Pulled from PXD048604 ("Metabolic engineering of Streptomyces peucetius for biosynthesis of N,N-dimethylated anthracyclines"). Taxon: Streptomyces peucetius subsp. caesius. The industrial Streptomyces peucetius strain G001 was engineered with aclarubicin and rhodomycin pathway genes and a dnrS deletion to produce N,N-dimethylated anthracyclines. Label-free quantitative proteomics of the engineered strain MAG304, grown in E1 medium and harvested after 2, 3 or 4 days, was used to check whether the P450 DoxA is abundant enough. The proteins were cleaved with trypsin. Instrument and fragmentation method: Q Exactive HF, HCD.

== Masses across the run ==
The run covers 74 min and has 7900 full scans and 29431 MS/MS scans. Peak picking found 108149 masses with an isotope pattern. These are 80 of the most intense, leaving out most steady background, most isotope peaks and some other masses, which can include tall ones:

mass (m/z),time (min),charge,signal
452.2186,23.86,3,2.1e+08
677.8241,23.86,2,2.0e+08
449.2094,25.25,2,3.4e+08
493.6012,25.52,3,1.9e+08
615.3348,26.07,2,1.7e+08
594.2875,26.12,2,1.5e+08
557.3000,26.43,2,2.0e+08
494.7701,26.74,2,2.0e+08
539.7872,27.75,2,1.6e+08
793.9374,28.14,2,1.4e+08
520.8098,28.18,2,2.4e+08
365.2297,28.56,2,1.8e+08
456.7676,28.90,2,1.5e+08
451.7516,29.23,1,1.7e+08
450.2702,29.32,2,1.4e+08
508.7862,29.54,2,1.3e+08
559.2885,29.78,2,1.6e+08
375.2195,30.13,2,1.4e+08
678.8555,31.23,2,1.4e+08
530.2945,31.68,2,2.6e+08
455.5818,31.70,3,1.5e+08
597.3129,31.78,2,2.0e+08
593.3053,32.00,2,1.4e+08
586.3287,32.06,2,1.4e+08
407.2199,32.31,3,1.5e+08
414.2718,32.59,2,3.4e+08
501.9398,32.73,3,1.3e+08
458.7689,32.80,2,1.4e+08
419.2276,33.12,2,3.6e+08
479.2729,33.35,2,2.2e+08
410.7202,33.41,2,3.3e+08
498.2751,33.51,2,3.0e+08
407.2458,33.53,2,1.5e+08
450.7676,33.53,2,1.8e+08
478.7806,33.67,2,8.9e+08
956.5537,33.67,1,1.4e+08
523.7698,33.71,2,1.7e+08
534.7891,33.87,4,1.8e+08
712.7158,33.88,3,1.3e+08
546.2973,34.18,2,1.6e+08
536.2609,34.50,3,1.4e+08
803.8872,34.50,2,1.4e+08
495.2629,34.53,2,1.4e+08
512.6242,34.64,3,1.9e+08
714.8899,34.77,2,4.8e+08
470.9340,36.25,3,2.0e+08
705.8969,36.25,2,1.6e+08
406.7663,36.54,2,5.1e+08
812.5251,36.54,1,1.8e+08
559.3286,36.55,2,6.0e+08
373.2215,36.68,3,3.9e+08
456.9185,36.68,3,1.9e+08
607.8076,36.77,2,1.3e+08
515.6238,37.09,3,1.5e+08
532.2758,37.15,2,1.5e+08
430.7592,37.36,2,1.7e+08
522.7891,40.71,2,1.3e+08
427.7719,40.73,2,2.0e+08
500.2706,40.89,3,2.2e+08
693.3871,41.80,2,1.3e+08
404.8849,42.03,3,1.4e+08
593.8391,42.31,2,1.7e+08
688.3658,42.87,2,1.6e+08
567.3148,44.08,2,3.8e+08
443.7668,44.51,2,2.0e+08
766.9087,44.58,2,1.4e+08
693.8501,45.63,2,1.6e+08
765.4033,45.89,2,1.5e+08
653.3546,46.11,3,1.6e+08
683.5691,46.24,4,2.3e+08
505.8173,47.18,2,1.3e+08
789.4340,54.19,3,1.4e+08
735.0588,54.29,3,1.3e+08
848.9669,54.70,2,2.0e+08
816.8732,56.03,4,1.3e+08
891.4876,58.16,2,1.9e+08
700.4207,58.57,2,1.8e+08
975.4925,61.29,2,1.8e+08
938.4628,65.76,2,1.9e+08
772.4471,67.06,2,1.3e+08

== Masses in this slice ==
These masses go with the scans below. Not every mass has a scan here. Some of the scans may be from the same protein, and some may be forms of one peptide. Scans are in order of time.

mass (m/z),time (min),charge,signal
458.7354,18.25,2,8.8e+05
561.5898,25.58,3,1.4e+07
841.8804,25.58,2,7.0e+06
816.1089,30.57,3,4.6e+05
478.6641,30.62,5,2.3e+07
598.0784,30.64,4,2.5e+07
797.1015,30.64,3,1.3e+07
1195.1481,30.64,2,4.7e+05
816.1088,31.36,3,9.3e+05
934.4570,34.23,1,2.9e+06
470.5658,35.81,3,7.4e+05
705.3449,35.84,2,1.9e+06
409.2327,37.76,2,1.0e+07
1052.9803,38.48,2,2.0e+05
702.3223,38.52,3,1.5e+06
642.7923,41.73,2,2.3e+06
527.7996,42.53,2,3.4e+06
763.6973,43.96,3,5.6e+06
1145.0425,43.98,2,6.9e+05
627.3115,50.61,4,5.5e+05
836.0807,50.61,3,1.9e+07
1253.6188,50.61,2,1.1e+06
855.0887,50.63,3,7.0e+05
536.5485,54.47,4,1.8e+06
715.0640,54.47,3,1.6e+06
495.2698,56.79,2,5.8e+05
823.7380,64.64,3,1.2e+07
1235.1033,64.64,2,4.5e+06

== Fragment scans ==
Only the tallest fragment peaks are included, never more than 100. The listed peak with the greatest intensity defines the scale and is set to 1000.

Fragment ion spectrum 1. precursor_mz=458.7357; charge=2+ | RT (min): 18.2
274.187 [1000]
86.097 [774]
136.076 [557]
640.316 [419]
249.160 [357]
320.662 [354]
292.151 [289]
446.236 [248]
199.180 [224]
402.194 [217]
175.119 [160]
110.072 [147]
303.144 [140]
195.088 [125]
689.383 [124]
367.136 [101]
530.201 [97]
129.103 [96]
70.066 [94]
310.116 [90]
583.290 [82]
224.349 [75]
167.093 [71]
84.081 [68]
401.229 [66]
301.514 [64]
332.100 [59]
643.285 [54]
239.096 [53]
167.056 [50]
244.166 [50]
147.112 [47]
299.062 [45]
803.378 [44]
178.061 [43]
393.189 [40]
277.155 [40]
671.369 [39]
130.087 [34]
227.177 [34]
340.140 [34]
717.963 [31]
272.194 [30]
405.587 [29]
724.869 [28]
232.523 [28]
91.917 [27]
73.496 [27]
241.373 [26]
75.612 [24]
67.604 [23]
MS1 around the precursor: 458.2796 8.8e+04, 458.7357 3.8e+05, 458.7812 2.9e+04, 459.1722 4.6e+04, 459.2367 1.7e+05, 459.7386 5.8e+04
Candidate sequences:
- LYGHGDVR	high
Ions assigned:
175.119 → y1
274.187 → y2
446.236 → y4
583.290 → y5
292.151 → y5++
640.316 → y6
320.662 → y6++
803.378 → y7
402.194 → y7++
277.155 → b2
643.285 → b6
393.189 → y7-H2O++
249.160 → a2
167.093 → internal-GH-CO
195.088 → internal-GH
310.116 → internal-HGD
367.136 → internal-GHGD
86.097 → Imm-L/I
110.072 → Imm-H
136.076 → Imm-Y

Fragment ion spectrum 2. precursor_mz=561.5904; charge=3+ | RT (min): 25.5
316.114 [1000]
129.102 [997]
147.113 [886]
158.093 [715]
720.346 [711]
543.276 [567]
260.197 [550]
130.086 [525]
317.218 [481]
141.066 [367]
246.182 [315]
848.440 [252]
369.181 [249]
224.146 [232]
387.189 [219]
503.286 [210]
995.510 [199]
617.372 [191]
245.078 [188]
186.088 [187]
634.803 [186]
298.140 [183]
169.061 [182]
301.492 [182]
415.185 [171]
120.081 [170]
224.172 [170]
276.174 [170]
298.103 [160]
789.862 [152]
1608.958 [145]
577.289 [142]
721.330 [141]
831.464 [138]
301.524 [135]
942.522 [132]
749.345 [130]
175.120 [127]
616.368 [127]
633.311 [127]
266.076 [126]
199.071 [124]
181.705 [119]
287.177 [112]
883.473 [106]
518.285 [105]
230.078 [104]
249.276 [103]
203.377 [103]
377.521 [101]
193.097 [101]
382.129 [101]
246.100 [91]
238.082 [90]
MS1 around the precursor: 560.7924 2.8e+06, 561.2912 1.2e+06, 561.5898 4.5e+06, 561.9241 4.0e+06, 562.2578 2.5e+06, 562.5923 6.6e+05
Candidate sequences:
- NANDDGTFKSDEELK	high
Ions assigned:
147.113 → y1
260.197 → y2
518.285 → y4
633.311 → y5
720.346 → y6
848.440 → y7
995.510 → y8
577.289 → y10++
634.803 → y11++
749.345 → y13++
186.088 → b2
129.102 → y1-H2O
130.086 → y1-NH3
169.061 → b2-NH3
158.093 → a2
120.081 → Imm-F

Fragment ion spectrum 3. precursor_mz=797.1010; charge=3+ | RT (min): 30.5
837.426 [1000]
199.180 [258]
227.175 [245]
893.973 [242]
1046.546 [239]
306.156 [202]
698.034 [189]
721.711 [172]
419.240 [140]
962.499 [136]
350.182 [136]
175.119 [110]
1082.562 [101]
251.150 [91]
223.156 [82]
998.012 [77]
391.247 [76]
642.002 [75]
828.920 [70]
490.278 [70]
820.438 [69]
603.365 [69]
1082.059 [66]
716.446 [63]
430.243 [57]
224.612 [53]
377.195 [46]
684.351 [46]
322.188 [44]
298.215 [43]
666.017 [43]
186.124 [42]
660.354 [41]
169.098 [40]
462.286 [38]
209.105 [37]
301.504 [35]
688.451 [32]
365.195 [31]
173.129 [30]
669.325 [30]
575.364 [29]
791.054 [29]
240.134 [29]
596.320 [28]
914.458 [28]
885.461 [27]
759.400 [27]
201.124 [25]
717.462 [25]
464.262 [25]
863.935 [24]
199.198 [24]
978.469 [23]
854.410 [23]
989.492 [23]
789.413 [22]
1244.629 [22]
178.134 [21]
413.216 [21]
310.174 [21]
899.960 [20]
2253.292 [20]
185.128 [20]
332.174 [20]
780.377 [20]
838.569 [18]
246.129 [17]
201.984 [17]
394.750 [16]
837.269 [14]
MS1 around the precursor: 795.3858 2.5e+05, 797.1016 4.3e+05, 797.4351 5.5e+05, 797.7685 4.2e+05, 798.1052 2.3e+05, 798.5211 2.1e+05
Candidate sequences:
- LLAPAHLPQEQSQRPGHVPSAR	high
Ions assigned:
175.119 → y1
430.243 → y4
820.438 → y8
596.320 → y11++
660.354 → y12++
837.426 → y15++
893.973 → y16++
962.499 → y17++
998.012 → y18++
1046.546 → y19++
698.034 → y19+++
1082.059 → y20++
721.711 → y20+++
227.175 → b2
298.215 → b3
603.365 → b6
716.446 → b7
413.216 → y4-NH3
780.377 → y14-NH3++
828.920 → y15-NH3++
885.461 → y16-NH3++
989.492 → y18-NH3++
462.286 → b9-H2O++
199.180 → a2
575.364 → a6
688.451 → a7
169.098 → internal-AP
185.128 → internal-LA
209.105 → internal-AH
223.156 → internal-HL-CO
240.134 → internal-APA
251.150 → internal-HL
306.156 → internal-PAH
322.188 → internal-AHL
377.195 → internal-APAH
419.240 → internal-PAHL
1082.562 → y20++ 13C

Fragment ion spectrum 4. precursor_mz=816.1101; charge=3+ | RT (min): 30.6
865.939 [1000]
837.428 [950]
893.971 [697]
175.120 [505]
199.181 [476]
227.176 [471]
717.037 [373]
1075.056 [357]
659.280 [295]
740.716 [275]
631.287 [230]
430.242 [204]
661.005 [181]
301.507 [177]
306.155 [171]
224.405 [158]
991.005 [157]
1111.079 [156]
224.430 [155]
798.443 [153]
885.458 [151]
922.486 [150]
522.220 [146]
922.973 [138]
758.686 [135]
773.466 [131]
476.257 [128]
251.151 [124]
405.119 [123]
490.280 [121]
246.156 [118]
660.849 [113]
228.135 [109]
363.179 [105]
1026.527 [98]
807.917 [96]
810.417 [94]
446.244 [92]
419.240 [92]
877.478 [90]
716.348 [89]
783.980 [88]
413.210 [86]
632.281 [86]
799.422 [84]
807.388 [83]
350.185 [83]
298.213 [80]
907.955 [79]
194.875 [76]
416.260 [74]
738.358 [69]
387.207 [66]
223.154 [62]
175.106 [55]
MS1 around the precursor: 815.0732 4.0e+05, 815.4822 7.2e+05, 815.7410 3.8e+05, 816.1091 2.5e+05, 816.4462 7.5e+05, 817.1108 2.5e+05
Candidate sequences:
- LLAPAH(cam)LPQEQSQRPGHVPSAR	very low
Ions assigned:
175.120 → y1
246.156 → y2
430.242 → y4
837.428 → y15++
893.971 → y16++
991.005 → y17++
1026.527 → y18++
1075.056 → y19++
717.037 → y19+++
740.716 → y20+++
227.176 → b2
298.213 → b3
773.466 → b7
413.210 → y4-NH3
885.458 → y16-NH3++
199.181 → a2
363.179 → internal-PAH(cam)

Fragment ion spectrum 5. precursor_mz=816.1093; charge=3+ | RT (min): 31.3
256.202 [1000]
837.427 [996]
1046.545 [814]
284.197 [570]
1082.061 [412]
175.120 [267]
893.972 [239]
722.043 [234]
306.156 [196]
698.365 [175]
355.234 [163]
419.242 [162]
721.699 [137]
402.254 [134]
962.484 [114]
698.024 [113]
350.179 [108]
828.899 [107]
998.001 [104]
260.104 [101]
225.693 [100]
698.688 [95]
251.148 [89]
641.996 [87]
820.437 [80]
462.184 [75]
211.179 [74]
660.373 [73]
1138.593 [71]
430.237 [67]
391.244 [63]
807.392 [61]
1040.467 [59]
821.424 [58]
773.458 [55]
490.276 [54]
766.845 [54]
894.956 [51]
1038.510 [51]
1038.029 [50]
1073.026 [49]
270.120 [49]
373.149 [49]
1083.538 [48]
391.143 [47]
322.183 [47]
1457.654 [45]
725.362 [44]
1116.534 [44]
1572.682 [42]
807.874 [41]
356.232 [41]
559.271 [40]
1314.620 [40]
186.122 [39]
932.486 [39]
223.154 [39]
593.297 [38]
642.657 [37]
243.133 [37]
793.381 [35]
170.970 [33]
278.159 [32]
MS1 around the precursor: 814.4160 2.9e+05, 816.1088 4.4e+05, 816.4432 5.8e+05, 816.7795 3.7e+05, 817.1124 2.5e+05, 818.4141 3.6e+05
Candidate sequences:
- (cam)-LLAPAHLPQEQSQRPGHVPSAR	very low
Ions assigned:
175.120 → y1
430.237 → y4
820.437 → y8
837.427 → y15++
893.972 → y16++
962.484 → y17++
998.001 → y18++
1046.545 → y19++
698.024 → y19+++
1082.061 → y20++
1138.593 → y21++
284.197 → b2
355.234 → b3
660.373 → b6
773.458 → b7
828.899 → y15-NH3++
1038.029 → y19-NH3++
256.202 → a2
223.154 → internal-HL-CO
251.148 → internal-HL
306.156 → internal-PAH
419.242 → internal-PAHL

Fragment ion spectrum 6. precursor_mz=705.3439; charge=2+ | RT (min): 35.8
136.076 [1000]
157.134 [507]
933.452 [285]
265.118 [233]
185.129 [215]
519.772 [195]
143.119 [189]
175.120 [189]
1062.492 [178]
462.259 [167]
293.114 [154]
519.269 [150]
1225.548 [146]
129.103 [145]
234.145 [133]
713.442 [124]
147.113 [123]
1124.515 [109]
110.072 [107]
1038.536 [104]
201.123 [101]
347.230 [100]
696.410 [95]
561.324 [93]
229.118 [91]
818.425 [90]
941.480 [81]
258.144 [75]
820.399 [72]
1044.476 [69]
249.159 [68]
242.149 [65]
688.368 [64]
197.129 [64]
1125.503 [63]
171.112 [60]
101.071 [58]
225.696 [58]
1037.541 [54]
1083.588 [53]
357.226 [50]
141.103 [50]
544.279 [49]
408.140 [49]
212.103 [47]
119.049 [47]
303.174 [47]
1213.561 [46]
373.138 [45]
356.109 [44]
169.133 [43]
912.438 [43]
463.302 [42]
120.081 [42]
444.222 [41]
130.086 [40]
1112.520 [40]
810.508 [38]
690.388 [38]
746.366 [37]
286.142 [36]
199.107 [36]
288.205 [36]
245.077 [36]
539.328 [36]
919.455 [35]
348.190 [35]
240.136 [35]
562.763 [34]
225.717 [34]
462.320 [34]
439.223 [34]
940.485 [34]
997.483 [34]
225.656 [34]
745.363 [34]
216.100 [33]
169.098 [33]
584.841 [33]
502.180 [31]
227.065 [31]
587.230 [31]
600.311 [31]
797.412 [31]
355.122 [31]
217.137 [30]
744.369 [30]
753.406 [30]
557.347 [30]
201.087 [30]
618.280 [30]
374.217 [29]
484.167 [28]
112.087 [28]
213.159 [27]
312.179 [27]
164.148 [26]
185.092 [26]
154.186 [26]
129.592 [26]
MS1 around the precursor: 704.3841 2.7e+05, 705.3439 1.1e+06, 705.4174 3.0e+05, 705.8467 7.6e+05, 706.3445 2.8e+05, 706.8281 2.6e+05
Candidate sequences:
- ALYEDEQVDLSK	high
Ions assigned:
147.113 → y1
234.145 → y2
347.230 → y3
462.259 → y4
561.324 → y5
818.425 → y7
933.452 → y8
1062.492 → y9
1225.548 → y10
185.129 → b2
348.190 → b3
129.103 → y1-H2O
130.086 → y1-NH3
1044.476 → y9-H2O
157.134 → a2
355.122 → internal-DEQ-H2O
373.138 → internal-DEQ
408.140 → internal-YED
502.180 → internal-EDEQ
101.071 → Imm-Q
136.076 → Imm-Y

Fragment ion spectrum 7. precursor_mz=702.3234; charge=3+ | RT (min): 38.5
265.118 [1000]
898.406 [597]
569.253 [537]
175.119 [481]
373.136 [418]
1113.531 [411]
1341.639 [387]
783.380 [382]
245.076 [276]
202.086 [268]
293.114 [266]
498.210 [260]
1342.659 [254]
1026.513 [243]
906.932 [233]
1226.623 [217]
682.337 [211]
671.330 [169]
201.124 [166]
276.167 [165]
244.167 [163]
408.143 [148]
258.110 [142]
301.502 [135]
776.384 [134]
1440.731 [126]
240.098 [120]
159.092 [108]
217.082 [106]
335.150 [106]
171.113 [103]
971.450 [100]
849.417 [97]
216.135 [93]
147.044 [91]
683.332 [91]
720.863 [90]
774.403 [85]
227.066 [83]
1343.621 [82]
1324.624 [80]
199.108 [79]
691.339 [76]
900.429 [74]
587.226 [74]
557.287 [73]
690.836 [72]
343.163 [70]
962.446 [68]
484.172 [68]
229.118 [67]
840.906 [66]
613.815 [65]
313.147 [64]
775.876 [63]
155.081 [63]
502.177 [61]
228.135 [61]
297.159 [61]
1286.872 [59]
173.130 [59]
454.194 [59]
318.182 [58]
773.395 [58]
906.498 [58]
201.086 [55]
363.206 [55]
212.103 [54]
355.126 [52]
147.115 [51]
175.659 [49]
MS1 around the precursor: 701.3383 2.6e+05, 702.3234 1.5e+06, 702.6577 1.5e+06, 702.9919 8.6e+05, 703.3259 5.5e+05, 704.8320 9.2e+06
Candidate sequences:
- YEDEQVDLSKDTIAYC(cam)R	high
Ions assigned:
175.119 → y1
335.150 → y2
498.210 → y3
569.253 → y4
682.337 → y5
783.380 → y6
898.406 → y7
1026.513 → y8
1113.531 → y9
1226.623 → y10
613.815 → y10++
1341.639 → y11
671.330 → y11++
1440.731 → y12
720.863 → y12++
849.417 → y14++
906.932 → y15++
971.450 → y16++
293.114 → b2
408.143 → b3
1324.624 → y11-NH3
775.876 → y13-H2O++
776.384 → y13-NH3++
840.906 → y14-NH3++
962.446 → y16-H2O++
265.118 → a2
173.130 → internal-LS-CO
201.124 → internal-LS
216.135 → internal-SK
217.082 → internal-DT
227.066 → internal-ED-H2O
228.135 → internal-QV
229.118 → internal-DL
240.098 → internal-EQ-H2O
245.076 → internal-ED
258.110 → internal-EQ
343.163 → internal-QVD
355.126 → internal-DEQ-H2O
373.136 → internal-DEQ
502.177 → internal-EDEQ

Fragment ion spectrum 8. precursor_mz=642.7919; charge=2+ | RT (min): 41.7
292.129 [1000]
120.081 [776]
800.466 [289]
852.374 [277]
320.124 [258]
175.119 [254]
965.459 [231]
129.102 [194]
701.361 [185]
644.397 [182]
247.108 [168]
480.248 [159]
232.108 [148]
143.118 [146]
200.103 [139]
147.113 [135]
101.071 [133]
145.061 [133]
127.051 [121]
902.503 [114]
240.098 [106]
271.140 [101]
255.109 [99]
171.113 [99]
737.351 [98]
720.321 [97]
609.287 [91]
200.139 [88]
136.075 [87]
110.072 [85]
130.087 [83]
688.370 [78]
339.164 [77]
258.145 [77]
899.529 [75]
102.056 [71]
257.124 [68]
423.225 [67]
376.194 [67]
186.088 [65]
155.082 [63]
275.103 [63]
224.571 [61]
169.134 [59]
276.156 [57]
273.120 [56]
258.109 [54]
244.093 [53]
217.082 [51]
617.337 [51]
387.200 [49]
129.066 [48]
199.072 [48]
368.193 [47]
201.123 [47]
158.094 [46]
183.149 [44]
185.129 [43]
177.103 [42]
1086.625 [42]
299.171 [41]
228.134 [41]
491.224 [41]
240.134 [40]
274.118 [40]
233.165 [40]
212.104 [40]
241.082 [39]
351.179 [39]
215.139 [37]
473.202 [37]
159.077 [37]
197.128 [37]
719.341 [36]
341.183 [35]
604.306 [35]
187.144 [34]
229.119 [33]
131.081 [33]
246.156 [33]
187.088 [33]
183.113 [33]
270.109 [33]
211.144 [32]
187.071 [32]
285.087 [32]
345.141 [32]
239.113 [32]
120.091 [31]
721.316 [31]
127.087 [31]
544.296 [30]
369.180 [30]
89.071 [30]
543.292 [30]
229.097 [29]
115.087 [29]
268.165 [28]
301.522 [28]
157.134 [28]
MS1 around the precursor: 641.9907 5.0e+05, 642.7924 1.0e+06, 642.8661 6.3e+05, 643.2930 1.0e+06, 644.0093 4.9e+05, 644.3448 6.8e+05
Candidate sequences:
- (cam)-DFIDQEGFEK	medium
- D(cam)FIDQEGFEK	very low
Ions assigned, taking the likeliest candidate:
147.113 → y1
276.156 → y2
423.225 → y3
480.248 → y4
609.287 → y5
737.351 → y6
369.180 → y6++
852.374 → y7
965.459 → y8
320.124 → b2
129.102 → y1-H2O
130.087 → y1-NH3
258.145 → y2-H2O
719.341 → y6-H2O
720.321 → y6-NH3
145.061 → a1
292.129 → a2
101.071 → Imm-Q
102.056 → Imm-E
120.081 → Imm-F

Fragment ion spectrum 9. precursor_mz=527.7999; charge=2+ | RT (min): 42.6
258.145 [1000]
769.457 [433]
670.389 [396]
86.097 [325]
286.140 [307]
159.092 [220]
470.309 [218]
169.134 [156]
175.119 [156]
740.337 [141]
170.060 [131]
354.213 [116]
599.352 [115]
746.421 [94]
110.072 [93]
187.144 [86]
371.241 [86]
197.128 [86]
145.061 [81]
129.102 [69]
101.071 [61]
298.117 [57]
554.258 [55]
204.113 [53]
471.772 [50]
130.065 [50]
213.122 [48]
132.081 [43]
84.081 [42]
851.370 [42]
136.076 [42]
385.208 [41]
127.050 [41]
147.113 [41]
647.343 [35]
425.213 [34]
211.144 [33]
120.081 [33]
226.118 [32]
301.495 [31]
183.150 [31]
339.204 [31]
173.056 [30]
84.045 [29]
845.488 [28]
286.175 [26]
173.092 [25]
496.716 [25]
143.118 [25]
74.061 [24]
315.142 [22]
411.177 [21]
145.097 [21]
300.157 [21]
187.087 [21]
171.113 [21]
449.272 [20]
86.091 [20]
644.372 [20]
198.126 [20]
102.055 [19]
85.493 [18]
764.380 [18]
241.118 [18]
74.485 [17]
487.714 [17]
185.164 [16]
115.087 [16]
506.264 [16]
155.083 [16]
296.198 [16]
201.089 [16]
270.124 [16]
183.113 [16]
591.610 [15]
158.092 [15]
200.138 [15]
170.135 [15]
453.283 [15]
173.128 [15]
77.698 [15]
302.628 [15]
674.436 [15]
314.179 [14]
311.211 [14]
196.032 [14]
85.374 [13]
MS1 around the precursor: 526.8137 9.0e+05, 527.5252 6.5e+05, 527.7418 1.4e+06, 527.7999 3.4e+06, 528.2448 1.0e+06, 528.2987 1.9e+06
Candidate sequences:
- (cam)-DLVAEVPVR	medium
- D(cam)LVAEVPVR	very low
Ions assigned, taking the likeliest candidate:
175.119 → y1
371.241 → y3
470.309 → y4
599.352 → y5
670.389 → y6
769.457 → y7
173.056 → b1
286.140 → b2
385.208 → b3
158.092 → y1-NH3
354.213 → y3-NH3
453.283 → y4-NH3
145.061 → a1
258.145 → a2
143.118 → internal-VA-CO
169.134 → internal-VP-CO
171.113 → internal-VA
173.092 → internal-AE-CO
197.128 → internal-VP
201.089 → internal-AE
296.198 → internal-VPV
300.157 → internal-VAE
84.045 → Imm-E-H2O
86.097 → Imm-L/I
102.055 → Imm-E
170.135 → internal-VP-CO 13C

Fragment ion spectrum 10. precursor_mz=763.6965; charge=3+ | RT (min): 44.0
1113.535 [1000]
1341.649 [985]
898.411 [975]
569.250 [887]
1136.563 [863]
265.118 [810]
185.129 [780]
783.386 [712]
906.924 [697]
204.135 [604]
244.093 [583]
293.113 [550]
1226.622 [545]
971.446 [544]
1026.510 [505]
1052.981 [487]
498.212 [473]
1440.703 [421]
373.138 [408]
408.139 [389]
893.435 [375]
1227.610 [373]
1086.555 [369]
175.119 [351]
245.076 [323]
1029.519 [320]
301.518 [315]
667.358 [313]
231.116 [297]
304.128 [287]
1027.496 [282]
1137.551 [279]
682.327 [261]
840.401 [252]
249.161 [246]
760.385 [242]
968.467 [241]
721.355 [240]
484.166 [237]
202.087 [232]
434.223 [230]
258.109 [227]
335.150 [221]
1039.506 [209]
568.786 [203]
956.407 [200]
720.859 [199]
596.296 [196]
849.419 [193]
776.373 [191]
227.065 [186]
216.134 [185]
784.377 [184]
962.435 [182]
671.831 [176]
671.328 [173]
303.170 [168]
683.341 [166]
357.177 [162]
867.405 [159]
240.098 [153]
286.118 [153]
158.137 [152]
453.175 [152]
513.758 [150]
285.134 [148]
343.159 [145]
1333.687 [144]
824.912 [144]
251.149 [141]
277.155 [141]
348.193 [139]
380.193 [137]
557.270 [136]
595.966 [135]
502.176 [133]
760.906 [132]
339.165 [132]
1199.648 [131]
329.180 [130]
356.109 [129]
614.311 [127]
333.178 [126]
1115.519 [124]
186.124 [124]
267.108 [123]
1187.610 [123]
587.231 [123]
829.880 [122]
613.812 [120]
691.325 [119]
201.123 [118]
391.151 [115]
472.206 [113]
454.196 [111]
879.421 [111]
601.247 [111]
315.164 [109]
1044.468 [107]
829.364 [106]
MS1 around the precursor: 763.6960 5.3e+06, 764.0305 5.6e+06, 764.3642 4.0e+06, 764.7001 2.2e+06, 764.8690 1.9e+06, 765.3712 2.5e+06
Relative to scan 7, the neutral mass is about 184.12 Da heavier. The peaks in common include that scan's y10++, y11, y11++, y12, y12++, y14++, y15++ and y16++.
Candidate sequences:
- ALYEDEQVDLSKDTIAYC(cam)R	high
Ions assigned:
175.119 → y1
335.150 → y2
498.212 → y3
569.250 → y4
285.134 → y4++
682.327 → y5
783.386 → y6
898.411 → y7
1026.510 → y8
513.758 → y8++
1113.535 → y9
557.270 → y9++
1226.622 → y10
613.812 → y10++
1341.649 → y11
671.328 → y11++
1440.703 → y12
720.859 → y12++
849.419 → y14++
906.924 → y15++
971.446 → y16++
1052.981 → y17++
185.129 → b2
348.193 → b3
776.373 → y13-NH3++
840.401 → y14-H2O++
962.435 → y16-H2O++
1044.468 → y17-NH3++
201.123 → internal-LS
216.134 → internal-SK
227.065 → internal-ED-H2O
240.098 → internal-EQ-H2O
245.076 → internal-ED
249.161 → internal-LY-CO
258.109 → internal-EQ
265.118 → internal-YE-CO
277.155 → internal-LY
293.113 → internal-YE
343.159 → internal-QVD
373.138 → internal-DEQ
408.139 → internal-YED
472.206 → internal-DEQV
502.176 → internal-EDEQ
614.311 → y10++ 13C
671.831 → y11++ 13C
721.355 → y12++ 13C
Likely interfering peptide: GDALFHEGEPGDRLYVVTEGK (3+), giving y2 204.135, b3 244.093, y3 333.178, b4 357.177, y4 434.223, b9 956.407

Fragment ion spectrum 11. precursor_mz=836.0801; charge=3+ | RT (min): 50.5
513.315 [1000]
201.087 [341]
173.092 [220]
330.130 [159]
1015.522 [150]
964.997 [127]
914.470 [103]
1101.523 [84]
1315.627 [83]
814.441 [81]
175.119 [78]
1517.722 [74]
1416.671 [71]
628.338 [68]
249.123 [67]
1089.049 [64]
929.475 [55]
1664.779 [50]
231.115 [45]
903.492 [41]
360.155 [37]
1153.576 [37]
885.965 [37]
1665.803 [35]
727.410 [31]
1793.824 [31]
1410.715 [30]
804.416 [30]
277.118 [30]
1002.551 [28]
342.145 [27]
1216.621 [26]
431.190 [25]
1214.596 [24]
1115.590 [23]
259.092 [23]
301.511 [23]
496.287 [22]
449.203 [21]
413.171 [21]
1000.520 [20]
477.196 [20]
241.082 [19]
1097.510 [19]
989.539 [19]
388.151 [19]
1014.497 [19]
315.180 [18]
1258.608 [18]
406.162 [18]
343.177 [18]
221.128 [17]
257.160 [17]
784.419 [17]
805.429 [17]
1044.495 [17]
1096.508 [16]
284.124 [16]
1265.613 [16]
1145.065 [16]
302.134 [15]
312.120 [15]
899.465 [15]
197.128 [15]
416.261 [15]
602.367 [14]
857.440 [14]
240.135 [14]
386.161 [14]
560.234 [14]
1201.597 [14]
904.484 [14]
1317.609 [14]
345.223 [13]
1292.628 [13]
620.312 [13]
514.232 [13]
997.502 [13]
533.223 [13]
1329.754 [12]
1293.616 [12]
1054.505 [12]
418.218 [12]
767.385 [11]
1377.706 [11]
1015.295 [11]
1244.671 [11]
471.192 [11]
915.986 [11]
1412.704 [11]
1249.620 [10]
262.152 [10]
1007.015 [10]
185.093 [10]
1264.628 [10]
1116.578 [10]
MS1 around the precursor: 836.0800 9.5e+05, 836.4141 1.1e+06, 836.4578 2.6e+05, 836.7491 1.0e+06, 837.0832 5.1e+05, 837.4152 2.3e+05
Candidate sequences:
- AEEFTTGGFRPVIGDDSVDPAAVR	high
Ions assigned:
175.119 → y1
345.223 → y3
416.261 → y4
513.315 → y5
257.160 → y5++
628.338 → y6
727.410 → y7
814.441 → y8
929.475 → y9
1044.495 → y10
1101.523 → y11
1214.596 → y12
1410.715 → y14
857.440 → y16++
885.965 → y17++
914.470 → y18++
964.997 → y19++
1015.522 → y20++
1089.049 → y21++
1153.576 → y22++
201.087 → b2
330.130 → b3
477.196 → b4
1096.508 → b10
1292.628 → b12
496.287 → y5-NH3
514.232 → y10-NH3++
1007.015 → y20-NH3++
1145.065 → y22-NH3++
312.120 → b3-H2O
560.234 → b5-H2O
173.092 → a2
302.134 → a3
449.203 → a4
1264.628 → a12
197.128 → internal-PV
221.128 → internal-FT-CO
231.115 → internal-FT-H2O
240.135 → internal-PAA
241.082 → internal-EE-H2O
249.123 → internal-FT
259.092 → internal-EE
277.118 → internal-EF
284.124 → internal-DPA
388.151 → internal-EEF-H2O
406.162 → internal-EEF
418.218 → internal-GGFR
1097.510 → b10 13C

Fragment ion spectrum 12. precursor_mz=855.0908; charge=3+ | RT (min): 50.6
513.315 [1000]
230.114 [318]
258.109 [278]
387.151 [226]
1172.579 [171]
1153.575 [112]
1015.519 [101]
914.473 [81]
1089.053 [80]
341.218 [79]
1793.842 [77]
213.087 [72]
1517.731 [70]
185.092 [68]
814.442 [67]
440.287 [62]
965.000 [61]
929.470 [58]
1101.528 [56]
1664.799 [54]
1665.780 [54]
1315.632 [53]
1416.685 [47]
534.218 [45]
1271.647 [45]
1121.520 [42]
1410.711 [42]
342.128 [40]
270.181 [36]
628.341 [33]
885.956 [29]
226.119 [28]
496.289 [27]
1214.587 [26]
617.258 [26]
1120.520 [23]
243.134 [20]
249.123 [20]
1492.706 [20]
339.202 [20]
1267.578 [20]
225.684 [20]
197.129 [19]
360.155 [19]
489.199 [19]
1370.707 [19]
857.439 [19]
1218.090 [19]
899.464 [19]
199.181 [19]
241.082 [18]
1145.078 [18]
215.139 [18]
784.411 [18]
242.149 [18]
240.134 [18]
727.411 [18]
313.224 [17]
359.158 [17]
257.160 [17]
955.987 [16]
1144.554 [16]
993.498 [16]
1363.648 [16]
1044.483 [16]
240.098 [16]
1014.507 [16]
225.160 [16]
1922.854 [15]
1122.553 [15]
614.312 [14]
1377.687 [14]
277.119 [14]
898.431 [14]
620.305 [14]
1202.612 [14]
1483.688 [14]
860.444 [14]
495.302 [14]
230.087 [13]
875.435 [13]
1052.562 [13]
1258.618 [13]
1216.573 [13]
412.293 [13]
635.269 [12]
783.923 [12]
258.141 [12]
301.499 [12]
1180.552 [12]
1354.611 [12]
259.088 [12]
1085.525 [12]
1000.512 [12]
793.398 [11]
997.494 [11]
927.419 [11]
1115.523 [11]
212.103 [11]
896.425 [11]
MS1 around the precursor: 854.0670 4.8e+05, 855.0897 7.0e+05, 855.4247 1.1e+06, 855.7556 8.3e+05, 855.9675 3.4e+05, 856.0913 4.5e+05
Compared with scan 11, the neutral mass is about 57.03 Da heavier. Recurring here: scan 11's y12, y14, y17++, y18++, y19++, y20++, y21++ and y22++. Shifted by that mass: that scan's b4 to 534.218.
Candidate sequences:
- (cam)-AEEFTTGGFRPVIGDDSVDPAAVR	fairly high
Ions assigned:
513.315 → y5
257.160 → y5++
628.341 → y6
727.411 → y7
814.442 → y8
929.470 → y9
1101.528 → y11
1214.587 → y12
1410.711 → y14
783.923 → y15++
885.956 → y17++
914.473 → y18++
965.000 → y19++
1015.519 → y20++
1089.053 → y21++
1153.575 → y22++
1218.090 → y23++
258.109 → b2
387.151 → b3
534.218 → b4
635.269 → b5
496.289 → y5-NH3
955.987 → y19-H2O++
240.098 → b2-H2O
617.258 → b5-H2O
230.114 → a2
359.158 → a3
185.092 → internal-DP-CO
197.129 → internal-PV
213.087 → internal-DP
240.134 → internal-PAA
242.149 → internal-AAV
249.123 → internal-FT
270.181 → internal-VIG
277.119 → internal-EF
339.202 → internal-PAAV

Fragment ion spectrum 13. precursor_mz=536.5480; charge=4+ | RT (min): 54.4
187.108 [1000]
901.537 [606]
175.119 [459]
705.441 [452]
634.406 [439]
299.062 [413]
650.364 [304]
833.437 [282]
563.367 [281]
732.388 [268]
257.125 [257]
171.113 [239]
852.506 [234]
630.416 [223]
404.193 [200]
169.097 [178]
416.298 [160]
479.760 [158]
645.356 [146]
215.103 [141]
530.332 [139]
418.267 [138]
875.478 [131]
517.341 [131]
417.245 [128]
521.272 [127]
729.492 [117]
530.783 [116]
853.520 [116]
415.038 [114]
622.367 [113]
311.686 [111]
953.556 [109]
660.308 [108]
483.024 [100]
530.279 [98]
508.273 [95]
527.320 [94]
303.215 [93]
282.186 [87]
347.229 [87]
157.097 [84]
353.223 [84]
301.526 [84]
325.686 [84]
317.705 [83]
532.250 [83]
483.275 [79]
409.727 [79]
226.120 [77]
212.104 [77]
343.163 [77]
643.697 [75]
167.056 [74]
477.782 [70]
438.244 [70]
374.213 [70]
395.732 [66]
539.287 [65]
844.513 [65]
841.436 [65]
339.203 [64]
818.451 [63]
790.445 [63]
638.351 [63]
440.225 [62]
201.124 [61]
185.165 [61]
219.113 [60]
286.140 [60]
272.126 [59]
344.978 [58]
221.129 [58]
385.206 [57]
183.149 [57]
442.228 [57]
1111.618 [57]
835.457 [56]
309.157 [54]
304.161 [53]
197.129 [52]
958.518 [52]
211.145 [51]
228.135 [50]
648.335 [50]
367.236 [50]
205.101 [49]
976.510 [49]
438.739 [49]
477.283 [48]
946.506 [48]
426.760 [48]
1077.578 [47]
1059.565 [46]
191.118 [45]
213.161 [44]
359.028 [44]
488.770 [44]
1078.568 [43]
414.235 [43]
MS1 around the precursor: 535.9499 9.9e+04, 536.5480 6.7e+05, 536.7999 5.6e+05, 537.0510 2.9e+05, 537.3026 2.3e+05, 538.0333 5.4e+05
Candidate sequences:
- DVPADRPLPAGTTFAAFLKR	high
Ions assigned:
175.119 → y1
303.215 → y2
416.298 → y3
563.367 → y4
282.186 → y4++
634.406 → y5
317.705 → y5++
705.441 → y6
353.223 → y6++
852.506 → y7
426.760 → y7++
953.556 → y8
477.283 → y8++
1111.618 → y10
643.697 → y18+++
483.024 → y18++++
215.103 → b2
976.510 → b19-NH3++
187.108 → a2
226.120 → internal-PAG
339.203 → internal-LPAG
440.225 → internal-PADR
650.364 → internal-PADRPL
483.275 → y18++++ 13C

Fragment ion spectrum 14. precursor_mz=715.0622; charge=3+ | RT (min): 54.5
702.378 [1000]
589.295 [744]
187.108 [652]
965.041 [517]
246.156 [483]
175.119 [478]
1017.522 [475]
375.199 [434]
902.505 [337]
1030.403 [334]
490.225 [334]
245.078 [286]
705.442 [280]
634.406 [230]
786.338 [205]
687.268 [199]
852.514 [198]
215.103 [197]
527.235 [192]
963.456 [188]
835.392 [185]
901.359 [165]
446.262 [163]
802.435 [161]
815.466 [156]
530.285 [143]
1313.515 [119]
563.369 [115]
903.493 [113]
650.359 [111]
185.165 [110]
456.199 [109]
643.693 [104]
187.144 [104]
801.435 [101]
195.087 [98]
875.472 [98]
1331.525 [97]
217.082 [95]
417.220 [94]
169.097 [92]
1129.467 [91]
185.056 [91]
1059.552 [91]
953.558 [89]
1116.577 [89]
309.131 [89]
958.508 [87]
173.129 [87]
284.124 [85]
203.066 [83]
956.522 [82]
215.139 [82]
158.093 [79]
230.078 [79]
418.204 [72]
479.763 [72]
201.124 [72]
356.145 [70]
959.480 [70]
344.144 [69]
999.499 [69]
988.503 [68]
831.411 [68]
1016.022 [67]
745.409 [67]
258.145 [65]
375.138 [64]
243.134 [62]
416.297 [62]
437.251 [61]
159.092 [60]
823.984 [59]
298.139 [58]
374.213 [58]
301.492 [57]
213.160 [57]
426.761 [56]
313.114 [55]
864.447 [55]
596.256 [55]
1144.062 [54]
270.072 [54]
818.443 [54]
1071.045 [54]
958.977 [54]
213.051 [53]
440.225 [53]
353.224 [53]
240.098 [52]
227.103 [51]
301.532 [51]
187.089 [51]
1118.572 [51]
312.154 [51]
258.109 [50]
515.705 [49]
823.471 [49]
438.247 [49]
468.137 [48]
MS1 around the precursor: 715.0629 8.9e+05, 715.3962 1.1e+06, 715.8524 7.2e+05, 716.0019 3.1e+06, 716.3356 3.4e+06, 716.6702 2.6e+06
The same neutral mass as scan 13, at another charge and at about the same time. The peaks in common include that scan's y4, y5, y6, y6++, y7, y7++, y8 and y18+++.
Candidate sequences:
- DVPADRPLPAGTTFAAFLKR	high
Ions assigned:
175.119 → y1
416.297 → y3
563.369 → y4
634.406 → y5
705.442 → y6
353.224 → y6++
852.514 → y7
426.761 → y7++
953.558 → y8
823.471 → y15++
965.041 → y18++
643.693 → y18+++
215.103 → b2
312.154 → b3
864.447 → b8
158.093 → y1-NH3
956.522 → y18-NH3++
187.108 → a2
284.124 → internal-PAD
440.225 → internal-PADR
650.359 → internal-PADRPL
Likely interfering peptide: GHNFAC(cam)VDEVDSILVDEAR (3+), giving b2 195.087, y2 246.156, b3 309.131, y3 375.199, b4 456.199, y4 490.225, b5 527.235, y5 589.295, b6 687.268, y6 702.378, b7 786.338, y7 815.466, b8 901.359, y9 1017.522, b9 1030.403

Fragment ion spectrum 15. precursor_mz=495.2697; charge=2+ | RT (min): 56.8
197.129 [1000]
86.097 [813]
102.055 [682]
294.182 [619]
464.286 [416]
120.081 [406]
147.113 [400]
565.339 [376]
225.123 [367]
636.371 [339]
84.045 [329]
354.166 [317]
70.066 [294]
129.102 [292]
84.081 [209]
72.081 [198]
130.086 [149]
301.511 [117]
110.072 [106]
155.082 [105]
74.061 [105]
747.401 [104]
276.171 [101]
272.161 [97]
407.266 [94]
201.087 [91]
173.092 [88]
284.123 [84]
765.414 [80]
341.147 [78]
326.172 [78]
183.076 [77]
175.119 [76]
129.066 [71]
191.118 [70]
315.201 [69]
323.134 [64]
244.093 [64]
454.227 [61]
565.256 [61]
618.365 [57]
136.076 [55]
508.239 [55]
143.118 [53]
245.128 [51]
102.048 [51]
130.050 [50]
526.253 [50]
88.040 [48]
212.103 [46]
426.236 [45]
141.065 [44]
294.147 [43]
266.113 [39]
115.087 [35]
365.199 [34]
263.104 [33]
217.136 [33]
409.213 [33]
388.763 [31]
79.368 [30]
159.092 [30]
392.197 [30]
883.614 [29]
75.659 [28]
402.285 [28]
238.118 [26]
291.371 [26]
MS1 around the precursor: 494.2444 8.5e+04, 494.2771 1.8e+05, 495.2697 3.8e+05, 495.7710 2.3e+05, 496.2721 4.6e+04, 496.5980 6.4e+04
Candidate sequences:
- (pyro)-QLEATGLFK	high
Ions assigned:
147.113 → y1
294.182 → y2
407.266 → y3
464.286 → y4
565.339 → y5
636.371 → y6
765.414 → y7
225.123 → b2
354.166 → b3
526.253 → b5
129.102 → y1-H2O
130.086 → y1-NH3
276.171 → y2-H2O
618.365 → y6-H2O
747.401 → y7-H2O
508.239 → b5-H2O
565.256 → b6-H2O
84.045 → a1
197.129 → a2
326.172 → a3
155.082 → internal-AT-H2O
173.092 → internal-AT
183.076 → internal-EA-H2O
201.087 → internal-EA
272.161 → internal-TGL
74.061 → Imm-T
84.081 → Imm-K-NH3
86.097 → Imm-L/I
102.055 → Imm-E
120.081 → Imm-F

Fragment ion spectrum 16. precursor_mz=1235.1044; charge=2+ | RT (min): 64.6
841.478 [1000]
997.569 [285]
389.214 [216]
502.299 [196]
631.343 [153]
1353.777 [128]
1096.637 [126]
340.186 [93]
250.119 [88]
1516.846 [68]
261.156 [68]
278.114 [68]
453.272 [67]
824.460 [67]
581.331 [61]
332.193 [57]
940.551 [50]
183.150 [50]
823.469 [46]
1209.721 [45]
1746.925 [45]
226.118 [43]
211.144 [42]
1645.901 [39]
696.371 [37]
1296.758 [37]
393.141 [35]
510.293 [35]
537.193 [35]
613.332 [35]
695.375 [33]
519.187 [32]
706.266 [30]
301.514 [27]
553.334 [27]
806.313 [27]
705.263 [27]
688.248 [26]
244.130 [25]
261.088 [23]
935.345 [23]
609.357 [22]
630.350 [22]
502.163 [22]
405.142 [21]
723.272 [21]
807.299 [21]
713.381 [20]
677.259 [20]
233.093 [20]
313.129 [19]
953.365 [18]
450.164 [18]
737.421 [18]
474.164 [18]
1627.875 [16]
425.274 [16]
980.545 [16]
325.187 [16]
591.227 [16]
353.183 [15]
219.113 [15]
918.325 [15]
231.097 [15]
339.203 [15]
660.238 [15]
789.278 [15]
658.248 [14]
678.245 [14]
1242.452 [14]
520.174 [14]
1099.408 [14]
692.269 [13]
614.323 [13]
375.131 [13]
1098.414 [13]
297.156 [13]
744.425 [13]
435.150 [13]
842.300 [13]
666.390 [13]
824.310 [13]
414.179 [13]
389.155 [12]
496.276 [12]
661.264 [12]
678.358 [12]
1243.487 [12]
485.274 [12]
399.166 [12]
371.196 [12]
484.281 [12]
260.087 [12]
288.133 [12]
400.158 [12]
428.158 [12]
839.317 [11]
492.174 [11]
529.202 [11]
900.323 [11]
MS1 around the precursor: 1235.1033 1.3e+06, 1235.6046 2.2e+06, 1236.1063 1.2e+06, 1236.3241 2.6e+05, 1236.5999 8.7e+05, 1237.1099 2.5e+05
Candidate sequences:
- NYDGSWTEYGSLVGVPIELGANK	high
Ions assigned:
261.156 → y2
332.193 → y3
389.214 → y4
502.299 → y5
631.343 → y6
744.425 → y7
841.478 → y8
940.551 → y9
997.569 → y10
1096.637 → y11
1209.721 → y12
1296.758 → y13
1353.777 → y14
1516.846 → y15
1746.925 → y17
278.114 → b2
393.141 → b3
450.164 → b4
537.193 → b5
723.272 → b6
953.365 → b8
244.130 → y2-NH3
485.274 → y5-NH3
613.332 → y6-H2O
823.469 → y8-H2O
824.460 → y8-NH3
980.545 → y10-NH3
1627.875 → y16-H2O
261.088 → b2-NH3
375.131 → b3-H2O
519.187 → b5-H2O
520.174 → b5-NH3
705.263 → b6-H2O
806.313 → b7-H2O
807.299 → b7-NH3
935.345 → b8-H2O
1098.414 → b9-H2O
1099.408 → b9-NH3
250.119 → a2
183.150 → internal-PI-CO
211.144 → internal-PI
231.097 → internal-TE
260.087 → internal-DGS
288.133 → internal-WT
340.186 → internal-PIE
453.272 → internal-PIEL
510.293 → internal-PIELG
581.331 → internal-PIELGA

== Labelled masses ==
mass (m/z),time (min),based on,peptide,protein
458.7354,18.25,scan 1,LYGHGDVR,Sulfurtransferase (A0ABY6I7M7)
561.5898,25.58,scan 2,NANDDGTFKSDEELK,Sulfurtransferase (A0ABY6I7M7)
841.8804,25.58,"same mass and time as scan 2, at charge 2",NANDDGTFKSDEELK,Sulfurtransferase (A0ABY6I7M7)
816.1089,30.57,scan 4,LLAPAH(cam)LPQEQSQRPGHVPSAR (only a guess),"Sulfurtransferase (A0ABY6I7M7), if the peptide is right"
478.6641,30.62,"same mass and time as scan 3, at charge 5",LLAPAHLPQEQSQRPGHVPSAR,Sulfurtransferase (A0ABY6I7M7)
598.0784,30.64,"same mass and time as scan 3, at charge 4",LLAPAHLPQEQSQRPGHVPSAR,Sulfurtransferase (A0ABY6I7M7)
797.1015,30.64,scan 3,LLAPAHLPQEQSQRPGHVPSAR,Sulfurtransferase (A0ABY6I7M7)
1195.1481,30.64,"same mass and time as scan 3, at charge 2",LLAPAHLPQEQSQRPGHVPSAR,Sulfurtransferase (A0ABY6I7M7)
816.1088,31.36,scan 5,(cam)-LLAPAHLPQEQSQRPGHVPSAR (only a guess),"Sulfurtransferase (A0ABY6I7M7), if the peptide is right"
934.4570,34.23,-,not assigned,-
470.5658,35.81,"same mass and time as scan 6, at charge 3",ALYEDEQVDLSK,Sulfurtransferase (A0ABY6I7M7)
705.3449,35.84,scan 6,ALYEDEQVDLSK,Sulfurtransferase (A0ABY6I7M7)
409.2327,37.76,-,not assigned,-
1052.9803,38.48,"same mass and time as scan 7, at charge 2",YEDEQVDLSKDTIAYC(cam)R,Sulfurtransferase (A0ABY6I7M7)
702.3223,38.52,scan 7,YEDEQVDLSKDTIAYC(cam)R,Sulfurtransferase (A0ABY6I7M7)
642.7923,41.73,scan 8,(cam)-DFIDQEGFEK (uncertain),"Sulfurtransferase (A0ABY6I7M7), if the peptide is right"
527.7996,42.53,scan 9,(cam)-DLVAEVPVR (site uncertain),Sulfurtransferase (A0ABY6I7M7)
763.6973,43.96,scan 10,ALYEDEQVDLSKDTIAYC(cam)R,Sulfurtransferase (A0ABY6I7M7)
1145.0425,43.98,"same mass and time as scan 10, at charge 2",ALYEDEQVDLSKDTIAYC(cam)R,Sulfurtransferase (A0ABY6I7M7)
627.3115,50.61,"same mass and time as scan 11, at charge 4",AEEFTTGGFRPVIGDDSVDPAAVR,-
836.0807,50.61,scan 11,AEEFTTGGFRPVIGDDSVDPAAVR,-
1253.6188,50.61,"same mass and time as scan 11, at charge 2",AEEFTTGGFRPVIGDDSVDPAAVR,-
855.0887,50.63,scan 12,(cam)-AEEFTTGGFRPVIGDDSVDPAAVR,-
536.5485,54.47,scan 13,DVPADRPLPAGTTFAAFLKR,-
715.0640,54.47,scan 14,DVPADRPLPAGTTFAAFLKR,-
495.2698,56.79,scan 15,(pyro)-QLEATGLFK,-
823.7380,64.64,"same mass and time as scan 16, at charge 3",NYDGSWTEYGSLVGVPIELGANK,Sulfurtransferase (A0ABY6I7M7)
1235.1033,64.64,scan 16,NYDGSWTEYGSLVGVPIELGANK,Sulfurtransferase (A0ABY6I7M7)

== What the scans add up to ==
- Scans 1, 2, 3, 6, 7, 9, 10 and 16: 8 peptides of Sulfurtransferase (OGH68_16885, A0ABY6I7M7). These scans cover residues 100-107, 122-130, 173-194, 201-234 and 257-279 of its 279 residues. Scans 4, 5 and 8 may belong here too.